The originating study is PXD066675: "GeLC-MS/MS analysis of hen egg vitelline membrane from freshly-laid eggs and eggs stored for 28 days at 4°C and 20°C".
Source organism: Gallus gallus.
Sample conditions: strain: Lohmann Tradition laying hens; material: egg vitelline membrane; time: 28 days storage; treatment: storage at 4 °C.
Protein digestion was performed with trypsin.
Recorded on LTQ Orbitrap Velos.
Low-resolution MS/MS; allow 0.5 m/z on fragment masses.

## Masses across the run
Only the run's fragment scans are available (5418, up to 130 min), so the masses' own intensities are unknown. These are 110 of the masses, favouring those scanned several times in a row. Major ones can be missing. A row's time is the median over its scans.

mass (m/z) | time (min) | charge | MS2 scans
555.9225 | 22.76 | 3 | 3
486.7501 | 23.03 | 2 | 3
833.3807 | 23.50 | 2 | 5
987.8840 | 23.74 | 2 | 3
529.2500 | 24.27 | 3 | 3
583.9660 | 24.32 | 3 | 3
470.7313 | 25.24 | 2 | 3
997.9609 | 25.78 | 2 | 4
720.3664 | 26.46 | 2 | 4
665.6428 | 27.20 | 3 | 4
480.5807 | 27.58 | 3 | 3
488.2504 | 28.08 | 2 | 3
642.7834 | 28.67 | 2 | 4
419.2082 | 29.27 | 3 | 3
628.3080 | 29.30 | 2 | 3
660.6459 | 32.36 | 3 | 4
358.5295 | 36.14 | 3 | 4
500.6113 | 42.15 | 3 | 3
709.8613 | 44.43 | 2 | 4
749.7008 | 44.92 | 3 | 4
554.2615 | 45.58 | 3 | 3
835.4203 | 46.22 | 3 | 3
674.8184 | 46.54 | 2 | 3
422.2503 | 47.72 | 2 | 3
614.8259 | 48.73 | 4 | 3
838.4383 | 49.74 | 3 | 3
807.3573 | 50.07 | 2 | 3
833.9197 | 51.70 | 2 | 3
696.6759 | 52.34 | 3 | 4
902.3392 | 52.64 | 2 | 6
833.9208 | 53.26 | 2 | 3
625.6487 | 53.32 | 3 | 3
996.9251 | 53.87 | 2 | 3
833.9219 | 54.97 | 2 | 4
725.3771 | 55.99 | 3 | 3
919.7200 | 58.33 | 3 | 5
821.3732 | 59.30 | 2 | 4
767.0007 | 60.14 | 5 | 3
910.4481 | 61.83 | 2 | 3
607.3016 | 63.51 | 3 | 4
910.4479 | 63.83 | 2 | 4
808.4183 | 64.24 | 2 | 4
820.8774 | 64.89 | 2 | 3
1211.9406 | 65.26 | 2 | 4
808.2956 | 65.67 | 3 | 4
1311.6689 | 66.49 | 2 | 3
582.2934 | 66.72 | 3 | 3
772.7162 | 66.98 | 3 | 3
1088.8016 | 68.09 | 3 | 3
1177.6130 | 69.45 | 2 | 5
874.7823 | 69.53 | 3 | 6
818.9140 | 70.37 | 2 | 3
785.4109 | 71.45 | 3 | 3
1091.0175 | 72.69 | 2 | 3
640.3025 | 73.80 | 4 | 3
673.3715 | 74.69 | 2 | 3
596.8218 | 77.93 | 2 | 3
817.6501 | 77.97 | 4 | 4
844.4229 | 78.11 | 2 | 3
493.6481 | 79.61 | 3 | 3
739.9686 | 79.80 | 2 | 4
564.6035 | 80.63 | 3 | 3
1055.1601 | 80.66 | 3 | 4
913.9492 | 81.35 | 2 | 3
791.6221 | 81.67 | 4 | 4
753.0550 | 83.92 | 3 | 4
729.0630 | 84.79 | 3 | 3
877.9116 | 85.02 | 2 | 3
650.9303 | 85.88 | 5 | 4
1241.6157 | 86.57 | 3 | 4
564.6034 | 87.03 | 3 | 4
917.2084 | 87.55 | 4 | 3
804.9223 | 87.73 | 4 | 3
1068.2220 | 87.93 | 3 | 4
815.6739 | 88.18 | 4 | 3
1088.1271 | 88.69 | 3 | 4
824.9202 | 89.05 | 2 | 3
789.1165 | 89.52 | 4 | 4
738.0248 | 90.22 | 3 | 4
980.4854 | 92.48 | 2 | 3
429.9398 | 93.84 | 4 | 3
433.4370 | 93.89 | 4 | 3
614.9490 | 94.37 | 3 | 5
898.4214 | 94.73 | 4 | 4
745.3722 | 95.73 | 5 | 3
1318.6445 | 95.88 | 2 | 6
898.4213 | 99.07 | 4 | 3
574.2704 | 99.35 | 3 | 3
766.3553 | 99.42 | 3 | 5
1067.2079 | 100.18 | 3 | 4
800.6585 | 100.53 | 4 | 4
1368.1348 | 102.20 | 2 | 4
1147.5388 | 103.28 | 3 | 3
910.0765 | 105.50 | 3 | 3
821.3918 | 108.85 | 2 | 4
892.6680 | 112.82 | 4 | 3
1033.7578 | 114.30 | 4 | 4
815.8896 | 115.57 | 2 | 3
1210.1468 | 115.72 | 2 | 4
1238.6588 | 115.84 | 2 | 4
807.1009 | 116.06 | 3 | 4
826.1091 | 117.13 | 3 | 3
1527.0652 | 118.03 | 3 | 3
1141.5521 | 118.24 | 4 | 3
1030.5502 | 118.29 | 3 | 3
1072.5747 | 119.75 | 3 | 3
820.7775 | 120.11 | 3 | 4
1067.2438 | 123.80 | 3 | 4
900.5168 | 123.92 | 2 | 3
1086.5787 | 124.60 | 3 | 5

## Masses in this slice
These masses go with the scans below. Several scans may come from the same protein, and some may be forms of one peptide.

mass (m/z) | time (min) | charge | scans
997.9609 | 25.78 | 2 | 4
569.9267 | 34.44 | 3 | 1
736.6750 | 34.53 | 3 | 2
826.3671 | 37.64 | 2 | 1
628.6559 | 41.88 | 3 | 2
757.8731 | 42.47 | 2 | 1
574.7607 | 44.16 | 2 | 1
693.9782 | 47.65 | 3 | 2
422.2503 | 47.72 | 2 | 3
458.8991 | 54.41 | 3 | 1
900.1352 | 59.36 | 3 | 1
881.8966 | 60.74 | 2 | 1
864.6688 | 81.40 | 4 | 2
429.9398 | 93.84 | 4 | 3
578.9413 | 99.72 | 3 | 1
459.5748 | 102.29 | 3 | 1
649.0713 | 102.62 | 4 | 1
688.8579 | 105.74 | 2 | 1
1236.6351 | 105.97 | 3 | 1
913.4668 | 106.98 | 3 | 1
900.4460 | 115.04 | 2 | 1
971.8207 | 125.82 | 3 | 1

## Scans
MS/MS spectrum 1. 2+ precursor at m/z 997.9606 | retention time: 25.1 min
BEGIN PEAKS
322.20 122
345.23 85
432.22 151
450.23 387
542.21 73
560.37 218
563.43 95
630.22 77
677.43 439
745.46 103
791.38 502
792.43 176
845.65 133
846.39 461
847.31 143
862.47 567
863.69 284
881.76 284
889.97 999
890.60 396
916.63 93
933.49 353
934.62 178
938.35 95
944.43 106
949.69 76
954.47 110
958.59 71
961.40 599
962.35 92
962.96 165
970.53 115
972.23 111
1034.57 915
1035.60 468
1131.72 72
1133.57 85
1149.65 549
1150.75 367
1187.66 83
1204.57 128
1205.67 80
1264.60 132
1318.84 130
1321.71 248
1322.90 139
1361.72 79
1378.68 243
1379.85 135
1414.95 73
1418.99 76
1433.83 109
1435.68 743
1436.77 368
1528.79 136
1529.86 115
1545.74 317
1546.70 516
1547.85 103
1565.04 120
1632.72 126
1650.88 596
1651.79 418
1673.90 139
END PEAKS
Peak annotations: 322.20: y2 +FR, 450.23: y3 +Q, 563.43: y4 +I, 677.43: y5 +N, 791.38: y6 +N, 862.47: y7 +A, 933.49: y8 +A, 1034.57: y9 +T, 1149.65: y10 +D, 1264.60: y11 +D, 1321.71: y12 +G, 1378.68: y13 +G, 1435.68: y14 +G, 1650.88: y16 +SQ, 889.97: y17^2 +K, 954.47: y18^2 +E, 345.23: b3 +SEK, 432.22: b4 +S, 560.37: b5 +Q, 846.39: b9, 961.40: b10 +D, 1133.57: b12 +TA, 1204.57: b13 +A, 1545.74: b16 +NNI, 1673.90: b17 +Q, 1131.72: y10-18, 1361.72: y13-17, 1546.70: y15-17, 1632.72: y16-18, 542.21: b5-18, 944.43: b10-17, 792.43: y6+i, 847.31: b9+i, 934.62: y8+i, 962.35: b10+i, 1035.60: y9+i, 1150.75: y10+i, 1205.67: b13+i, 1322.90: y12+i, 1379.85: y13+i, 1436.77: y14+i, 1547.85: y15-17+i, 1651.79: y16+i
Match: SEKSQGGGDDTAANNIQFR (prob. 99%)
From: Vitelline membrane outer layer protein 1 (VMO1, P41366)

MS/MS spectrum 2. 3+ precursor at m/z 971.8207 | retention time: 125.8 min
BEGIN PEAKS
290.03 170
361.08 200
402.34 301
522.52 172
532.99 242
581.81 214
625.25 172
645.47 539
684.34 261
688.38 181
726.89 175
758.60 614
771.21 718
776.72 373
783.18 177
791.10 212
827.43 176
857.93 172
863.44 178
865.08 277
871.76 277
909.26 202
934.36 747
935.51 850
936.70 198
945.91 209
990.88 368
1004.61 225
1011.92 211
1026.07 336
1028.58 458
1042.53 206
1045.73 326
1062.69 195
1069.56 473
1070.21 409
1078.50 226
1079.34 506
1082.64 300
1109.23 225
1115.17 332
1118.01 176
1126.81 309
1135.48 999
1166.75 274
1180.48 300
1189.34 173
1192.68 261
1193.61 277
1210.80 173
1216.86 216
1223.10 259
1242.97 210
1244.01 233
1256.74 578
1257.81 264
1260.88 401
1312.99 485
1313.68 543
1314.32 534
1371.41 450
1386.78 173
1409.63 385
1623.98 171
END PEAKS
Peak annotations: 402.34: y3 +LNR, 645.47: y5 +DQ, 758.60: y6 +L, 871.76: y7 +L, 1045.73: y9 +SS, 1260.88: y11 +NT, 990.88: y17^2, 1026.07: y18^2 +A, 1069.56: y19^2 +S, 776.72: b6, 863.44: b7 +S, 1409.63: b12, 771.21: b13^2 +M, 827.43: b14^2 +L, 1078.50: b19^2, 1135.48: b20^2 +L, 1256.74: b22^2 +DQ, 1192.68: b21^2 or b10-17
Match: RYDDLLSAFQAEMLNTSSLLDQLNR (prob. 99%)
From: Clusterin (CLU, A0A8V0Y0J2)

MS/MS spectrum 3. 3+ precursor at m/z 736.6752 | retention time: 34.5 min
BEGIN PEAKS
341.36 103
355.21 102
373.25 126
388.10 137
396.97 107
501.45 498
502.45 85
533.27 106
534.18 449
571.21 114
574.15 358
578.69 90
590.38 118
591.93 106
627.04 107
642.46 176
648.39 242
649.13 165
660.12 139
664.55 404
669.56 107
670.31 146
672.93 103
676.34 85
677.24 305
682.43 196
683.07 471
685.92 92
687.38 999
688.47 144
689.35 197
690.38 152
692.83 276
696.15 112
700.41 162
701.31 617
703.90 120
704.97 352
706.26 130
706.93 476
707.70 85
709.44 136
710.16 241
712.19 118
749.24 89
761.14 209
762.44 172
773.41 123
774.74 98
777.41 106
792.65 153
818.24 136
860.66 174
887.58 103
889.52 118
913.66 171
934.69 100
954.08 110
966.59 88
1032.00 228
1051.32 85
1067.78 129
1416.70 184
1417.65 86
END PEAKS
Peak annotations: 501.45: y4, 664.55: y5 +Y, 792.65: y6 +Q, 396.97: y6^2, 1067.78: y8 +C[Carbamidomethyl]D, 534.18: y8^2, 591.93: y9^2 +D, 648.39: y10^2 +I, 818.24: y13^2 +IPE, 574.15: b4, 687.38: b5 +I, 913.66: b7 +PE, 1416.70: b11, 889.52: y7-18, 642.46: b10-18^2, 502.45: y4+i, 688.47: b5+i, 1417.65: b11+i
Match: C[Carbamidomethyl]RQEIPEIDC[Carbamidomethyl]DQYPTRK (prob. 99%)
From: Ovoinhibitor (SPINK5, P10184)

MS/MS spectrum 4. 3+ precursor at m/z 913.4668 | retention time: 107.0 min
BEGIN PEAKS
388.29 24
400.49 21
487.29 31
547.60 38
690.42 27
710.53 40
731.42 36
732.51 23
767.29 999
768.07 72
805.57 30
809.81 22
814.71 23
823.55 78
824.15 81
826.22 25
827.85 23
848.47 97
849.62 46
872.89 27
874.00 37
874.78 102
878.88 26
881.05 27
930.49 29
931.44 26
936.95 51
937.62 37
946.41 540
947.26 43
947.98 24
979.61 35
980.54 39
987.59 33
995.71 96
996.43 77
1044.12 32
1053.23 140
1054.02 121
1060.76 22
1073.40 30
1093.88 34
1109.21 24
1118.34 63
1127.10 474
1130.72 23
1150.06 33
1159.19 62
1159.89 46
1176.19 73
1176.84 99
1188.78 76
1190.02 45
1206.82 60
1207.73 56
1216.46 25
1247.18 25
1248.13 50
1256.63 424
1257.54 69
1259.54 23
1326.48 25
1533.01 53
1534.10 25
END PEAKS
Peak annotations: 400.49: y3 +PKR, 710.53: y5 +YF, 809.81: y6 +V, 1533.01: y13, 767.29: y13^2, 823.55: y14^2 +L, 946.41: y17^2 +SGT, 995.71: y18^2 +V, 1053.23: y19^2 +D, 1176.19: y21^2 +VF, 1256.63: y22^2 +C[Carbamidomethyl], 388.29: b3 +VQC[Carbamidomethyl], 487.29: b4 +V, 848.47: b7 +FDV, 1206.82: b11, 731.42: b6-18, 1188.78: b11-18, 849.62: b7+i, 1207.73: b11+i, 1534.10: y13+i
Match: VQC[Carbamidomethyl]VFDVSGTLPPEEASLVYFPKR (prob. 99%)
From: Olfactomedin-like protein 3 (OLFML3, Q25C36)

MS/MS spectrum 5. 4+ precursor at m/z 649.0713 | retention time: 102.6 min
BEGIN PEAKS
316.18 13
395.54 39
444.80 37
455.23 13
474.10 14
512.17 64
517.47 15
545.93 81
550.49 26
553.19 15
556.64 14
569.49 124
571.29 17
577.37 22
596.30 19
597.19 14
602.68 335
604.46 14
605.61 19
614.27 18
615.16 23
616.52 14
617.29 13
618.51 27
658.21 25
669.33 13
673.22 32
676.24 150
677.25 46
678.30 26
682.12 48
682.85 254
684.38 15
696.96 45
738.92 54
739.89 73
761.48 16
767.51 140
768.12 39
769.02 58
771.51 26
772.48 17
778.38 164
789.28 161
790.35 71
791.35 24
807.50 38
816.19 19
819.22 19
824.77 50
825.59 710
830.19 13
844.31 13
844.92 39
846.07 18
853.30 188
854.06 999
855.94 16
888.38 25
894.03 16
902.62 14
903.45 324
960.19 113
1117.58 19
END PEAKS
Peak annotations: 545.93: y9^2, 682.85: y11^2 +SW, 738.92: y12^2 +L, 767.51: y13^2 +G, 512.17: y13^3, 853.30: y15^2 +GD, 569.49: y15^3, 903.45: y16^2 +V, 602.68: y16^3, 739.89: y20^3, 778.38: y21^3 +D, 577.37: b5, 676.24: b6 +V, 789.28: b7 +L, 888.38: b8 +V, 658.21: b6-18, 677.25: b6+i, 790.35: b7+i
Match: C[Propionamide]SDEAVLVGDGLSWGRFGPWSKR (prob. 70%); or something else (prob. 30%)
From: Vitelline membrane outer layer protein 1 (VMO1, P41366), if the peptide is right

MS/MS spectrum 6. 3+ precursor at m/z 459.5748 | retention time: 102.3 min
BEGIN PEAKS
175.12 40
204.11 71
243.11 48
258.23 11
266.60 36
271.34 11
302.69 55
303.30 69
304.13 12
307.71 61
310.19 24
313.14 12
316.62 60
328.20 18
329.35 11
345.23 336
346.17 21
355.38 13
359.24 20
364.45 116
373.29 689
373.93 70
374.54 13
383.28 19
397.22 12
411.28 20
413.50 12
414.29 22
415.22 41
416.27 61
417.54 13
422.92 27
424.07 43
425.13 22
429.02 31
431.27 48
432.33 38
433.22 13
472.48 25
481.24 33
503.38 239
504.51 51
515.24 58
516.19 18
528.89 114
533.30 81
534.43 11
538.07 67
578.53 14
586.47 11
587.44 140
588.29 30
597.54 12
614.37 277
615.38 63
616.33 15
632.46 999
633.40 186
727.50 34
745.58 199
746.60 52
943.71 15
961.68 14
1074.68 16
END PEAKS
Peak annotations: 204.11: y2 +GK, 303.30: y3 +V, 416.27: y4 +L, 503.38: y5 +S, 632.46: y6 +E, 745.58: y7 +I, 422.92: y8^2 +V, 533.30: b5, 481.24: b9^2, 538.07: b10^2 +L, 587.44: b11^2 +V, 515.24: b5-18, 614.37: b6-18, 472.48: b9-18^2, 528.89: b10-18^2, 364.45: b7-18^2 or y7-18^2, 373.29: y7^2 or b7^2, 504.51: y5+i, 516.19: b5-18+i, 534.43: b5+i, 633.40: y6+i, 746.60: y7+i
Match: C[Carbamidomethyl]LDGSVIESLVGK (prob. 99%)
From: Vitelline membrane outer layer protein 1 (VMO1, P41366)

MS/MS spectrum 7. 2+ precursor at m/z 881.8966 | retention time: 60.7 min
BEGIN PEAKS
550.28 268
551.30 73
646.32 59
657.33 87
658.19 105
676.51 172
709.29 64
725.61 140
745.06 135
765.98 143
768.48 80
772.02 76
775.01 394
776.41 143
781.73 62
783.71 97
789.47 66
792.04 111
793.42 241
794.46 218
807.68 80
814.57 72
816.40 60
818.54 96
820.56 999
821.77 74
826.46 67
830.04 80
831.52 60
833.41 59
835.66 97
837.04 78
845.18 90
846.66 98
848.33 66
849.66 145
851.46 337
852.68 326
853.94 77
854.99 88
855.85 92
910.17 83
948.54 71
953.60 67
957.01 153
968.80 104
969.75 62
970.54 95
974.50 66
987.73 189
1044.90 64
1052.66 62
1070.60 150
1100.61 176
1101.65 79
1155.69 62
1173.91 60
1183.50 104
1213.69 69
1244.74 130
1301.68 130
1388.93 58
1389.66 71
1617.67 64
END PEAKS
Peak annotations: 550.28: y4, 793.42: y6 +GW, 1100.61: y9 +GSY, 1244.74: y11 +GS, 1301.68: y12 +G, 775.01: y14^2 +C[Carbamidomethyl]S, 970.54: b10, 1213.69: b12 +GW, 776.41: y6-17, 765.98: y14-18^2, 789.47: b9-18, 551.30: y4+i, 1101.65: y9+i
Match: ITC[Carbamidomethyl]SGGSGSYGWFQQK (prob. 99%)
From: Ig-like domain-containing protein (A0A8V0ZZH6)

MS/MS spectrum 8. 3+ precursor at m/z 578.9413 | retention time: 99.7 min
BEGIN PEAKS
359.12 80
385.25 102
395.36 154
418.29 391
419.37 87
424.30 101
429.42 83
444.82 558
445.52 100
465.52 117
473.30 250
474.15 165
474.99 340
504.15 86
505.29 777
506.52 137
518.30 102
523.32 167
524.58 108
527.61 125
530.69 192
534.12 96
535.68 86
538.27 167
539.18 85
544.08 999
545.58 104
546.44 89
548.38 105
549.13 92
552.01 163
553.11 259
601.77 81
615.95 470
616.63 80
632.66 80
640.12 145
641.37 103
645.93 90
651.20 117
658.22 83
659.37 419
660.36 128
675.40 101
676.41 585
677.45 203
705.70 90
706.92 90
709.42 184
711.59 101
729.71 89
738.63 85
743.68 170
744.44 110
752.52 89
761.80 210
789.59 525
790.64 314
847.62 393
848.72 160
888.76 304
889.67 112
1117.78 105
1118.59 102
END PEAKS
Peak annotations: none made
Match: no confident match

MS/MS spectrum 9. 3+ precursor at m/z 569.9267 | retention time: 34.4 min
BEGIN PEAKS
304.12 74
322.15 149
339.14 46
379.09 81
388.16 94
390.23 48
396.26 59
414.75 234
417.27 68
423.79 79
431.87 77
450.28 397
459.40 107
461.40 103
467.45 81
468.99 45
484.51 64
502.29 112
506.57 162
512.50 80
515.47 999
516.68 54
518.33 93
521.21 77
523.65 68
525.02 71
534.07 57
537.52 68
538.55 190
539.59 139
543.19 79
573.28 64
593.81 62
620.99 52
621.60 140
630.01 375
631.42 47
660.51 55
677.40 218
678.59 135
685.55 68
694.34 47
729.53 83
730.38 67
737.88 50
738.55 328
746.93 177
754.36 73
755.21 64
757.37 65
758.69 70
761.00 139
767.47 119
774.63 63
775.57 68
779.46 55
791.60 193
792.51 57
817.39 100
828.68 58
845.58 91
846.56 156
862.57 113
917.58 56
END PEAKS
Relative to scan 1, this peptide measures about 287.15 Da lighter. Shared peaks include scan 1's y2, y3, y5, y6 and y7. Shifted by that mass: that scan's b12 to 846.56 (b9 here), b13 to 917.58 (b10 here).
Peak annotations: 322.15: y2 +FR, 450.28: y3 +Q, 677.40: y5 +NI, 791.60: y6 +N, 862.57: y7 +A, 467.45: y8^2 +A, 746.93: y14^2, 502.29: b6, 388.16: b8^2 +D[Carbamidomethyl]T, 846.56: b9 +A, 917.58: b10 +A, 459.40: b10^2, 630.01: b13^2 +NNI, 767.47: b15^2 +QF, 845.58: y7-17, 414.75: b9-18^2, 792.51: y6+i
Match: SQGGGDD[Carbamidomethyl]TAANNIQFR (prob. 55%); or SQGGGD[Carbamidomethyl]DTAANNIQFR (prob. 15%); or something else (prob. 30%)
From: Vitelline membrane outer layer protein 1 (VMO1, P41366), if the peptide is right

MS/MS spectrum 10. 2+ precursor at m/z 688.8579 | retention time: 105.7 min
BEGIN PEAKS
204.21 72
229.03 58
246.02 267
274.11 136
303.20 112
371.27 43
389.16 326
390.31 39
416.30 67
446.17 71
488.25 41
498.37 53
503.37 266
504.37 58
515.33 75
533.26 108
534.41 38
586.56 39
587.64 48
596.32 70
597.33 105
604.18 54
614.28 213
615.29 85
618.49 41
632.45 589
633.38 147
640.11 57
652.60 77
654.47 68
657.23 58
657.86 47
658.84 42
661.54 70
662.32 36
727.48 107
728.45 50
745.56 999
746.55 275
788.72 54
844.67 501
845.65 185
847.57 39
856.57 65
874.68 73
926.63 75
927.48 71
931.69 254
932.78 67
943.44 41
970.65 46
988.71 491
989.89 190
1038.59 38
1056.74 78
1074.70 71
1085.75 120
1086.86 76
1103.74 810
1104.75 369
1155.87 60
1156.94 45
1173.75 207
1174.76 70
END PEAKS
The same neutral mass as scan 6, at another charge, but 3 min later. Recurring here: that scan's b5, y2, y3, y4, y5, y6 and y7.
Peak annotations: 204.21: y2 +GK, 303.20: y3 +V, 416.30: y4 +L, 503.37: y5 +S, 632.45: y6 +E, 745.56: y7 +I, 844.67: y8 +V, 931.69: y9 +S, 988.71: y10 +G, 1103.74: y11 +D, 274.11: b2 +C[Carbamidomethyl]L, 389.16: b3 +D, 446.17: b4 +G, 533.26: b5 +S, 874.68: b8 +VIE, 1074.70: b10 +SL, 1173.75: b11 +V, 970.65: y10-18, 1085.75: y11-18, 371.27: b3-18, 515.33: b5-18, 614.28: b6-18, 856.57: b8-18, 943.44: b9-18, 1056.74: b10-18, 246.02: a2, 727.48: b7-18 or y7-18, 390.31: b3+i, 504.37: y5+i, 534.41: b5+i, 615.29: b6-18+i, 633.38: y6+i, 746.55: y7+i, 845.65: y8+i, 932.78: y9+i, 989.89: y10+i, 1086.86: y11-18+i, 1104.75: y11+i, 1174.76: b11+i
Match: C[Carbamidomethyl]LDGSVIESLVGK (prob. 99%)
From: Vitelline membrane outer layer protein 1 (VMO1, P41366)

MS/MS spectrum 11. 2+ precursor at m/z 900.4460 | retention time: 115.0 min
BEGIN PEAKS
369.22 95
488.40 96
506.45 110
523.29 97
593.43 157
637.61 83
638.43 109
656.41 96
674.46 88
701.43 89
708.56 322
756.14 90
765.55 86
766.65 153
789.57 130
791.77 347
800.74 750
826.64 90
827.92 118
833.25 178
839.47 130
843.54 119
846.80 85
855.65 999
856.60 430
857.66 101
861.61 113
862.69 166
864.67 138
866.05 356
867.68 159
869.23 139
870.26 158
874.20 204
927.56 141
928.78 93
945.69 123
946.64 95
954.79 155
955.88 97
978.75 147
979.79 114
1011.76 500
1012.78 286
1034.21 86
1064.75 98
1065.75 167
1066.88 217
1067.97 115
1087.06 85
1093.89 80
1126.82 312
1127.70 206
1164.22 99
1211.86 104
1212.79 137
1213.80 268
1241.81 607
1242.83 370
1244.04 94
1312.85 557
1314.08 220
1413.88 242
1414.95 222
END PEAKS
Peak annotations: 593.43: y5, 708.56: y6 +D, 855.65: y7 +F, 954.79: y8 +V, 1011.76: y9 +G, 1126.82: y10 +D, 1241.81: y11 +D, 1312.85: y12 +A, 1413.88: y13 +T, 800.74: y14^2 +W, 488.40: b4, 674.46: b6 +AD, 789.57: b7 +D, 945.69: b9 +GV, 791.77: y14-18^2, 656.41: b6-18, 927.56: b9-18, 506.45: y4 or y9^2, 856.60: y7+i, 955.88: y8+i, 1012.78: y9+i, 1127.70: y10+i, 1242.83: y11+i, 1414.95: y13+i
Match: LSWTADDGVFDSFVLK (prob. 99%)
From: Tenascin (TNC, P10039)

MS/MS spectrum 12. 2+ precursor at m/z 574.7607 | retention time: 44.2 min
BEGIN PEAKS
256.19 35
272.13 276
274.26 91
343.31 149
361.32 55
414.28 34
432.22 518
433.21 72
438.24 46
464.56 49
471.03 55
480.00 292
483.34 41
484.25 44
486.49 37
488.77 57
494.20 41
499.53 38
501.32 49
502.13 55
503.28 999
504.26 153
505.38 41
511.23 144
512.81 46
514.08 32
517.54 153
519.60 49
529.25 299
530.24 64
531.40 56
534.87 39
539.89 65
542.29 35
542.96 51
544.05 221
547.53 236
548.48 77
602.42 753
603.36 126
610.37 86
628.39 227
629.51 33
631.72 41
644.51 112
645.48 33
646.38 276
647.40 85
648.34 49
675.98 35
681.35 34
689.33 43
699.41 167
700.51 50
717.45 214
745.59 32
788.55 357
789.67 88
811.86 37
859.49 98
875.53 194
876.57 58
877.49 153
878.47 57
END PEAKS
Peak annotations: 272.13: y2 +PR, 432.22: y3 +C[Carbamidomethyl], 503.28: y4 +A, 602.42: y5 +V, 788.55: y6 +W, 875.53: y7 +S, 517.54: y9^2 +GT, 274.26: b3 +DGT, 361.32: b4 +S, 646.38: b6 +WV, 717.45: b7 +A, 877.49: b8 +C[Carbamidomethyl], 414.28: y3-18, 480.00: y8-18^2, 256.19: b3-18, 343.31: b4-18, 529.25: b5-18, 628.39: b6-18, 699.41: b7-18, 859.49: b8-18, 433.21: y3+i, 504.26: y4+i, 530.24: b5-18+i, 603.36: y5+i, 629.51: b6-18+i, 647.40: b6+i, 700.51: b7-18+i, 789.67: y6+i, 876.57: y7+i, 878.47: b8+i
Match: DGTSWVAC[Carbamidomethyl]PR (prob. 99%)
From: Ovoinhibitor (SPINK5, P10184)

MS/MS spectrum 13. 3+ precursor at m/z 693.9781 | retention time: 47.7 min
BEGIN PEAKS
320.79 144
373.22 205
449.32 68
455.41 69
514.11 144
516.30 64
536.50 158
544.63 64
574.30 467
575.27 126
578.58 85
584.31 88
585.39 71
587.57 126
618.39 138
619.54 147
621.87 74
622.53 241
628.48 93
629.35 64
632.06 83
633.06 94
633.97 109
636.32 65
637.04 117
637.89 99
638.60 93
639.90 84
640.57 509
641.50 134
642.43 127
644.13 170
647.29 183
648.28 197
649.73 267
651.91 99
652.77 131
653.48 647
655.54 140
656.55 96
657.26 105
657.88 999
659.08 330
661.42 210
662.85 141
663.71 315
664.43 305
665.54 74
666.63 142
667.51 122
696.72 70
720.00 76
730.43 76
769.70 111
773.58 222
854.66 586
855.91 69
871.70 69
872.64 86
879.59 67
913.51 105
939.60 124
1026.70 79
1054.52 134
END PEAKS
Against scan 3, the neutral mass is about 128.09 Da lighter. The peaks in common include that scan's b4 and b7. Shifted by that mass, divided by the ion's charge: that scan's y4 to 373.22 (y3 here), y5 to 536.50 (y4 here), y6 to 664.43 (y5 here), y8 to 939.60 (y7 here), y10^2 to 584.31 (y9^2 here).
Peak annotations: 373.22: y3 +PTR, 536.50: y4 +Y, 664.43: y5 +Q, 939.60: y7 +C[Carbamidomethyl]D, 1054.52: y8 +D, 584.31: y9^2 +I, 574.30: b4, 913.51: b7 +IPE, 1026.70: b8 +I, 514.11: b8^2, 854.66: b13^2, 575.27: b4+i, 665.54: y5+i
Match: C[Carbamidomethyl]RQEIPEIDC[Carbamidomethyl]DQYPTR (prob. 99%)
From: Ovoinhibitor (SPINK5, P10184)

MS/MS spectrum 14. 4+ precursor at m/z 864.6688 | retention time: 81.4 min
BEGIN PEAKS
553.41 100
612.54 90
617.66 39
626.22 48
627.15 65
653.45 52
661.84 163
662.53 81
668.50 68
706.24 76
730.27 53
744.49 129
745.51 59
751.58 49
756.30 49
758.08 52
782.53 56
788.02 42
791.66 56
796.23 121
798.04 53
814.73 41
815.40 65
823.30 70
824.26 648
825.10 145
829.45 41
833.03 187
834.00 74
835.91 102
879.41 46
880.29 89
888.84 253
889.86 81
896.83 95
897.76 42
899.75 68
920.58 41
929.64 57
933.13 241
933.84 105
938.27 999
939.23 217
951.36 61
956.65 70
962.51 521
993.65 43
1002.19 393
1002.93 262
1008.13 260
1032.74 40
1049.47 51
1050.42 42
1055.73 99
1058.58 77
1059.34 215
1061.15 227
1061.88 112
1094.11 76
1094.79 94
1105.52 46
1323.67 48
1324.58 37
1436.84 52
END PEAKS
Peak annotations: 744.49: y7, 824.26: y15^2, 888.84: y16^2 +E, 938.27: y17^2 +V, 1002.19: y18^2 +K, 1058.58: y19^2 +L, 1094.11: y20^2 +A, 835.91: y23^3 +NGF, 880.29: b7, 951.36: b8 +A, 1061.88: b19^2, 745.51: y7+i
Match: QFC[Carbamidomethyl]HSGYANGFALKVEPSQFGRDDTALNGIR (prob. 90%)
From: Vitelline membrane outer layer protein 1 (VMO1, P41366)

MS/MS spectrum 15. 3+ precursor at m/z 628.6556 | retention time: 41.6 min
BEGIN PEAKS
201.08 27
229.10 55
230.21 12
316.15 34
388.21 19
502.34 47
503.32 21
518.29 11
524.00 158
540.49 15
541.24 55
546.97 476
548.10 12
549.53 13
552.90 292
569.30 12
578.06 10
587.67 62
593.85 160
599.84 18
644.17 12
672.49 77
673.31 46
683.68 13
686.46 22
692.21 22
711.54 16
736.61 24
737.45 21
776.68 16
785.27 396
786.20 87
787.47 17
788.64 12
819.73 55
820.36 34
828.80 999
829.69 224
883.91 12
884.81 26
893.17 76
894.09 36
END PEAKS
Peak annotations: 502.34: y4, 686.46: y6 +AL, 672.49: y12^2, 736.61: y13^2 +Q, 785.27: y14^2 +P, 524.00: y14^3, 828.80: y15^2 +S, 552.90: y15^3, 893.17: y16^2 +E, 229.10: b2 +VE, 316.15: b3 +S, 541.24: b5 +PQ, 201.08: a2, 546.97: y15-18^3 or y15-17^3, 503.32: y4+i
Match: VESPQGLRDDTALNNVR (prob. 99%)
From: Vitelline membrane outer layer protein 1 (VMO1, P41366)

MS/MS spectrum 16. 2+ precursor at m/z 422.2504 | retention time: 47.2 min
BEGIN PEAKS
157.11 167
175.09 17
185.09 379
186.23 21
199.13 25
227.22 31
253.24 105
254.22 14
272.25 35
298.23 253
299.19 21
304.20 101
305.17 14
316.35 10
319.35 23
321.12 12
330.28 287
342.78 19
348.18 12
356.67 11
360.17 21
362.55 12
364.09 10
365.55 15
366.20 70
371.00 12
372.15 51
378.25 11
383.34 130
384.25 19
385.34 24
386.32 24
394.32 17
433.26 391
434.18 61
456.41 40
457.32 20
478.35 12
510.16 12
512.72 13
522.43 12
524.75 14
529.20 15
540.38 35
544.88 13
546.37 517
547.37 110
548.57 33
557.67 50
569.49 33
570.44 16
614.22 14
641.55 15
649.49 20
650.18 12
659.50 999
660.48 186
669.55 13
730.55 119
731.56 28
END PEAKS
Peak annotations: 304.20: y2 +ER, 433.26: y3 +E, 546.37: y4 +L, 659.50: y5 +L, 330.28: y5^2, 730.55: y6 +A, 185.09: b2 +LA, 298.23: b3 +L, 540.38: b5 +LE, 383.34: a4, 157.11: y1-18 or a2, 434.18: y3+i, 547.37: y4+i, 660.48: y5+i, 731.56: y6+i
Match: LALLEER (prob. 99%)
From: Olfactomedin-like protein 3 (OLFML3, Q25C36)

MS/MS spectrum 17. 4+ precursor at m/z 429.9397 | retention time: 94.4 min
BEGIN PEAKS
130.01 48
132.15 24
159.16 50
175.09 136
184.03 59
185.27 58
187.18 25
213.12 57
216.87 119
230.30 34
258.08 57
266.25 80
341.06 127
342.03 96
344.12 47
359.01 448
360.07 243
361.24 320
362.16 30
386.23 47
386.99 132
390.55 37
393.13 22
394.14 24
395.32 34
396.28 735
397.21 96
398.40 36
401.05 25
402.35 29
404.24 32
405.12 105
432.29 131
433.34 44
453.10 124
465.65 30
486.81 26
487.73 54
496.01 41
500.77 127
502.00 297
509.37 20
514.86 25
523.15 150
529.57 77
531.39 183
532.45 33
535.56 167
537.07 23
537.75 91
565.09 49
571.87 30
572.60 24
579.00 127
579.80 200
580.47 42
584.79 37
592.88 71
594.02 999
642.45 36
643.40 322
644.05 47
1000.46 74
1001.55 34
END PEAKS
Peak annotations: none made
Match: unassigned

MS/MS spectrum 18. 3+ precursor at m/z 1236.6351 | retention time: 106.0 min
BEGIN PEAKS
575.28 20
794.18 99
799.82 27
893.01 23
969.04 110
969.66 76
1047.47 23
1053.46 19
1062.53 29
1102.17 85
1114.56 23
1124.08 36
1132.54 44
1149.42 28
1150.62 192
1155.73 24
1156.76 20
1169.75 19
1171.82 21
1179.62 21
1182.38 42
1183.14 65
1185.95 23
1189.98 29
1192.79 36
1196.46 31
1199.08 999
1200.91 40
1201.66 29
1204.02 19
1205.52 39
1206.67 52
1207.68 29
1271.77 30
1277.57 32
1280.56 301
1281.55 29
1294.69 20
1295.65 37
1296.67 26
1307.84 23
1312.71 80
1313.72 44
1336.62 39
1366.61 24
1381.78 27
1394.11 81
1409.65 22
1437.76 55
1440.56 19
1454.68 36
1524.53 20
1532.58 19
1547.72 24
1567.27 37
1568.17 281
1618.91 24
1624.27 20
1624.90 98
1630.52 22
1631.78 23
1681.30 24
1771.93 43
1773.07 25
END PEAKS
Peak annotations: 794.18: y13^2, 969.04: y17^2, 1150.62: y21^2, 1199.08: y22^2 +P, 1280.56: y23^2 +Y, 1394.11: y25^2 +NI, 1567.27: y28^2 +PYS, 575.28: b5, 1149.42: b10, 1312.71: b11 +Y, 1409.65: b12 +P, 1771.93: b16, 1132.54: b10-17, 1295.65: b11-17, 1296.67: b11-17+i, 1313.72: b11+i, 1773.07: b16+i
Match: SPYLNPYSNIYPPPPAPGPVPNYPTVTRPLIC[Carbamidomethyl]R (prob. 90%)
From: Fibulin 5 (FBLN5, A0A8V0YRM0)

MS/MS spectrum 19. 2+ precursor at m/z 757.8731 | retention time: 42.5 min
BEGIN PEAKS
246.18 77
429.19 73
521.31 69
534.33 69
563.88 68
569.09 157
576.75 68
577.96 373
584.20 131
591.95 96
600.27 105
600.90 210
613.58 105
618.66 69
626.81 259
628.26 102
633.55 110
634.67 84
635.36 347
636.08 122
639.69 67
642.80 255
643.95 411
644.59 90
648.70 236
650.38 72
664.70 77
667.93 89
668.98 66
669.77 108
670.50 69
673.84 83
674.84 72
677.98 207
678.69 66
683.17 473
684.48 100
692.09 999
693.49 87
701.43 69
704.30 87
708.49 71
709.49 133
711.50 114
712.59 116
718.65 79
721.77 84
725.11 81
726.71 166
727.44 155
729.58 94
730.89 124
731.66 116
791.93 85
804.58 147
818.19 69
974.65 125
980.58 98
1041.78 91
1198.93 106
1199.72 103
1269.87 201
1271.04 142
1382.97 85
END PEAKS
Peak annotations: 246.18: y2 +LN, 804.58: y7, 974.65: y9 +GL, 1199.72: y11 +PQ, 643.95: y12^2 +S, 708.49: y13^2 +E, 711.50: b7, 1382.97: b13, 692.09: b13^2, 693.49: b7-18, 683.17: b13-18^2
Match: VESPQGLRDDTALN (prob. 99%)
From: Vitelline membrane outer layer protein 1 (VMO1, P41366)

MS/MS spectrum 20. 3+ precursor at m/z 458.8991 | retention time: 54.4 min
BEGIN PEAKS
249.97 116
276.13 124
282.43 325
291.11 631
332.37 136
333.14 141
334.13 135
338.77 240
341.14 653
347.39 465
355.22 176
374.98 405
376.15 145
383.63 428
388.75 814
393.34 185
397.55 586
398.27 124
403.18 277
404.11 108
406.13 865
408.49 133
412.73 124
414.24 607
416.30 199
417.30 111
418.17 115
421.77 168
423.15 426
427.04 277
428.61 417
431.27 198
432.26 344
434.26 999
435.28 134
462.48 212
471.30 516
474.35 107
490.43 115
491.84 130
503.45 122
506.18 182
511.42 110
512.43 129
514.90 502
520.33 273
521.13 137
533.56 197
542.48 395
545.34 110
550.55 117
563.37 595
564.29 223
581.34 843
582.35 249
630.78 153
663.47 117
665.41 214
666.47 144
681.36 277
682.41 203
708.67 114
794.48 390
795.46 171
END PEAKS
Peak annotations: 347.39: y3 +ATR, 434.26: y4 +S, 581.34: y5 +F, 291.11: y5^2, 681.36: b5, 341.14: b5^2, 794.48: b6 +L, 471.30: b7^2 +F, 514.90: b8^2 +S, 550.55: b9^2 +A, 276.13: y2 or a2, 416.30: y4-18 or b3-17, 435.28: y4+i, 582.35: y5+i
Match: M[Oxidation]REFTLFSATR (prob. 99%)
From: Olfactomedin-like protein 3 (OLFML3, Q25C36)

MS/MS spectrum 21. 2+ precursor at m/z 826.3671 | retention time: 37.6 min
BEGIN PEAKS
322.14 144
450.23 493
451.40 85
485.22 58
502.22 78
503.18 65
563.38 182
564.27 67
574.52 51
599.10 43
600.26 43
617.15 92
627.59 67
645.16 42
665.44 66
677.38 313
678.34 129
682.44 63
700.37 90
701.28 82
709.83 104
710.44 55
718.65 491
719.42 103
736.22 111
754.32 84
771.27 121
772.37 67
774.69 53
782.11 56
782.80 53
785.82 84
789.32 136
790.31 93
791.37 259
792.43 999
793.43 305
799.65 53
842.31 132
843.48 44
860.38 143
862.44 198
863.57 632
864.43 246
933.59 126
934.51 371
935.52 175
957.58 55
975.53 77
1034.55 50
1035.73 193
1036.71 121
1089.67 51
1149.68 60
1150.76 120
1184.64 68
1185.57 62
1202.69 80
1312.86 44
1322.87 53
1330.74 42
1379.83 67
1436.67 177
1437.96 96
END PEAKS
Compared with scan 1, the neutral mass is about 343.19 Da lighter. Shared peaks include that scan's y2, y3, y4 and y5. Shifted by that mass, divided by the ion's charge: scan 1's b17 to 1330.74 (b14 here), y13 to 1035.73 (y9 here), y17^2 to 718.65 (y14^2 here), y18^2 to 782.80 (y15^2 here).
Peak annotations: 322.14: y2 +FR, 450.23: y3 +Q, 563.38: y4 +I, 677.38: y5 +N, 792.43: y6 +N[Deamidated], 863.57: y7 +A, 934.51: y8 +A, 1035.73: y9 +T, 1150.76: y10 +D, 1436.67: y14, 718.65: y14^2, 782.80: y15^2 +Q, 502.22: b6, 617.15: b7 +D, 789.32: b9 +TA, 860.38: b10 +A, 975.53: b11 +N[Deamidated], 1330.74: b14 +NIQ, 709.83: y14-18^2, 485.22: b6-17, 599.10: b7-18, 700.37: b8-18, 771.27: b9-18, 842.31: b10-18, 1184.64: b13-18, 451.40: y3+i, 564.27: y4+i, 678.34: y5+i, 793.43: y6+i, 864.43: y7+i, 935.52: y8+i, 1036.71: y9+i
Match: SQGGGDDTAAN[Deamidated]NIQFR (prob. 85%); or SQGGGDDTAANN[Deamidated]IQFR (prob. 15%)
From: Vitelline membrane outer layer protein 1 (VMO1, P41366)

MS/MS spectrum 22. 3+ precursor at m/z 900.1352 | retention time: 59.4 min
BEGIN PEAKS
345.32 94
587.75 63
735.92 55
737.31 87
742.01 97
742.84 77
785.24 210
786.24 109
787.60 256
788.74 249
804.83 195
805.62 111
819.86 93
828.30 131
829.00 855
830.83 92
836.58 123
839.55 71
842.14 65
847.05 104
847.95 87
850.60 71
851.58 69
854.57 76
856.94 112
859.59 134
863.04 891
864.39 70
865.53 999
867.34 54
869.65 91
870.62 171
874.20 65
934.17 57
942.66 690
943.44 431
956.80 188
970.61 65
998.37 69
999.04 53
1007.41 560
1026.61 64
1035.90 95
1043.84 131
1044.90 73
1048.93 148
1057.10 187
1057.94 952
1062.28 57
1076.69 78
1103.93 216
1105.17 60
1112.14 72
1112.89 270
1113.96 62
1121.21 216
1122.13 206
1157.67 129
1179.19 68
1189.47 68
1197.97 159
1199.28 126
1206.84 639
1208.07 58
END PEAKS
Peak annotations: 787.60: y7, 785.24: y14^2, 828.30: y15^2 +S, 942.66: y17^2 +VE, 1057.10: y19^2 +TK, 1121.21: y20^2 +Q, 345.32: b3 +IC[Propionamide]G, 956.80: b17^2, 1007.41: b18^2 +T, 1112.14: y20-18^2, 1026.61: b9-17
Match: IC[Propionamide]GLQTKVESPQGLRDDTALNNVR (prob. 35%); or something else (prob. 65%)
From: Vitelline membrane outer layer protein 1 (VMO1, P41366), if the peptide is right

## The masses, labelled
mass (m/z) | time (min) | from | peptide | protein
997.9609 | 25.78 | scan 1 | SEKSQGGGDDTAANNIQFR | VMO1
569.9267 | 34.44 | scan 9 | SQGGGDD[Carbamidomethyl]TAANNIQFR (uncertain) | VMO1, if the peptide is right
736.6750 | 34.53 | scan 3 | C[Carbamidomethyl]RQEIPEIDC[Carbamidomethyl]DQYPTRK | SPINK5
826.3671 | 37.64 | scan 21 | SQGGGDDTAAN[Deamidated]NIQFR (site uncertain) | VMO1
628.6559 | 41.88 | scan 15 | VESPQGLRDDTALNNVR | VMO1
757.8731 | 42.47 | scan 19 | VESPQGLRDDTALN | VMO1
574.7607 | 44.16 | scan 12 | DGTSWVAC[Carbamidomethyl]PR | SPINK5
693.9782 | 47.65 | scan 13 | C[Carbamidomethyl]RQEIPEIDC[Carbamidomethyl]DQYPTR | SPINK5
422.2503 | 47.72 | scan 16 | LALLEER | OLFML3
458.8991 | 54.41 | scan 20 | M[Oxidation]REFTLFSATR | OLFML3
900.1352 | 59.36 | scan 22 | IC[Propionamide]GLQTKVESPQGLRDDTALNNVR (only a guess) | VMO1, if the peptide is right
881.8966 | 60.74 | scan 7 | ITC[Carbamidomethyl]SGGSGSYGWFQQK | Ig-like domain-containing protein (A0A8V0ZZH6)
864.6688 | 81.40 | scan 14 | QFC[Carbamidomethyl]HSGYANGFALKVEPSQFGRDDTALNGIR | VMO1
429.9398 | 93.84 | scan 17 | no label | -
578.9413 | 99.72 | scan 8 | no label | -
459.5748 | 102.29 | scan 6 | C[Carbamidomethyl]LDGSVIESLVGK | VMO1
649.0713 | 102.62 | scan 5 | C[Propionamide]SDEAVLVGDGLSWGRFGPWSKR (uncertain) | VMO1, if the peptide is right
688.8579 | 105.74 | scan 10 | C[Carbamidomethyl]LDGSVIESLVGK | VMO1
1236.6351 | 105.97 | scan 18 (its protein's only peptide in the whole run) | SPYLNPYSNIYPPPPAPGPVPNYPTVTRPLIC[Carbamidomethyl]R | FBLN5 (rests on one peptide)
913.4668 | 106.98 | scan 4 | VQC[Carbamidomethyl]VFDVSGTLPPEEASLVYFPKR | OLFML3
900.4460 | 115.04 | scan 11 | LSWTADDGVFDSFVLK | TNC
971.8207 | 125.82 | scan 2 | RYDDLLSAFQAEMLNTSSLLDQLNR | CLU

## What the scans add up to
- Scans 1, 6, 10, 14, 15, 19 and 21: 6 peptides of Vitelline membrane outer layer protein 1 (VMO1, P41366). These scans cover residues 44-74, 77-89, 111-129 and 162-178 of its 183 residues. Scans 5, 9 and 22 may belong here too.
- Scans 3, 12 and 13: 3 peptides of Ovoinhibitor (SPINK5, P10184). These scans cover residues 83-92 and 261-277 of its 517 residues.
- Scans 4, 16 and 20: 3 peptides of Olfactomedin-like protein 3 (OLFML3, Q25C36). These scans cover residues 32-38, 184-194 and 332-355 of its 392 residues.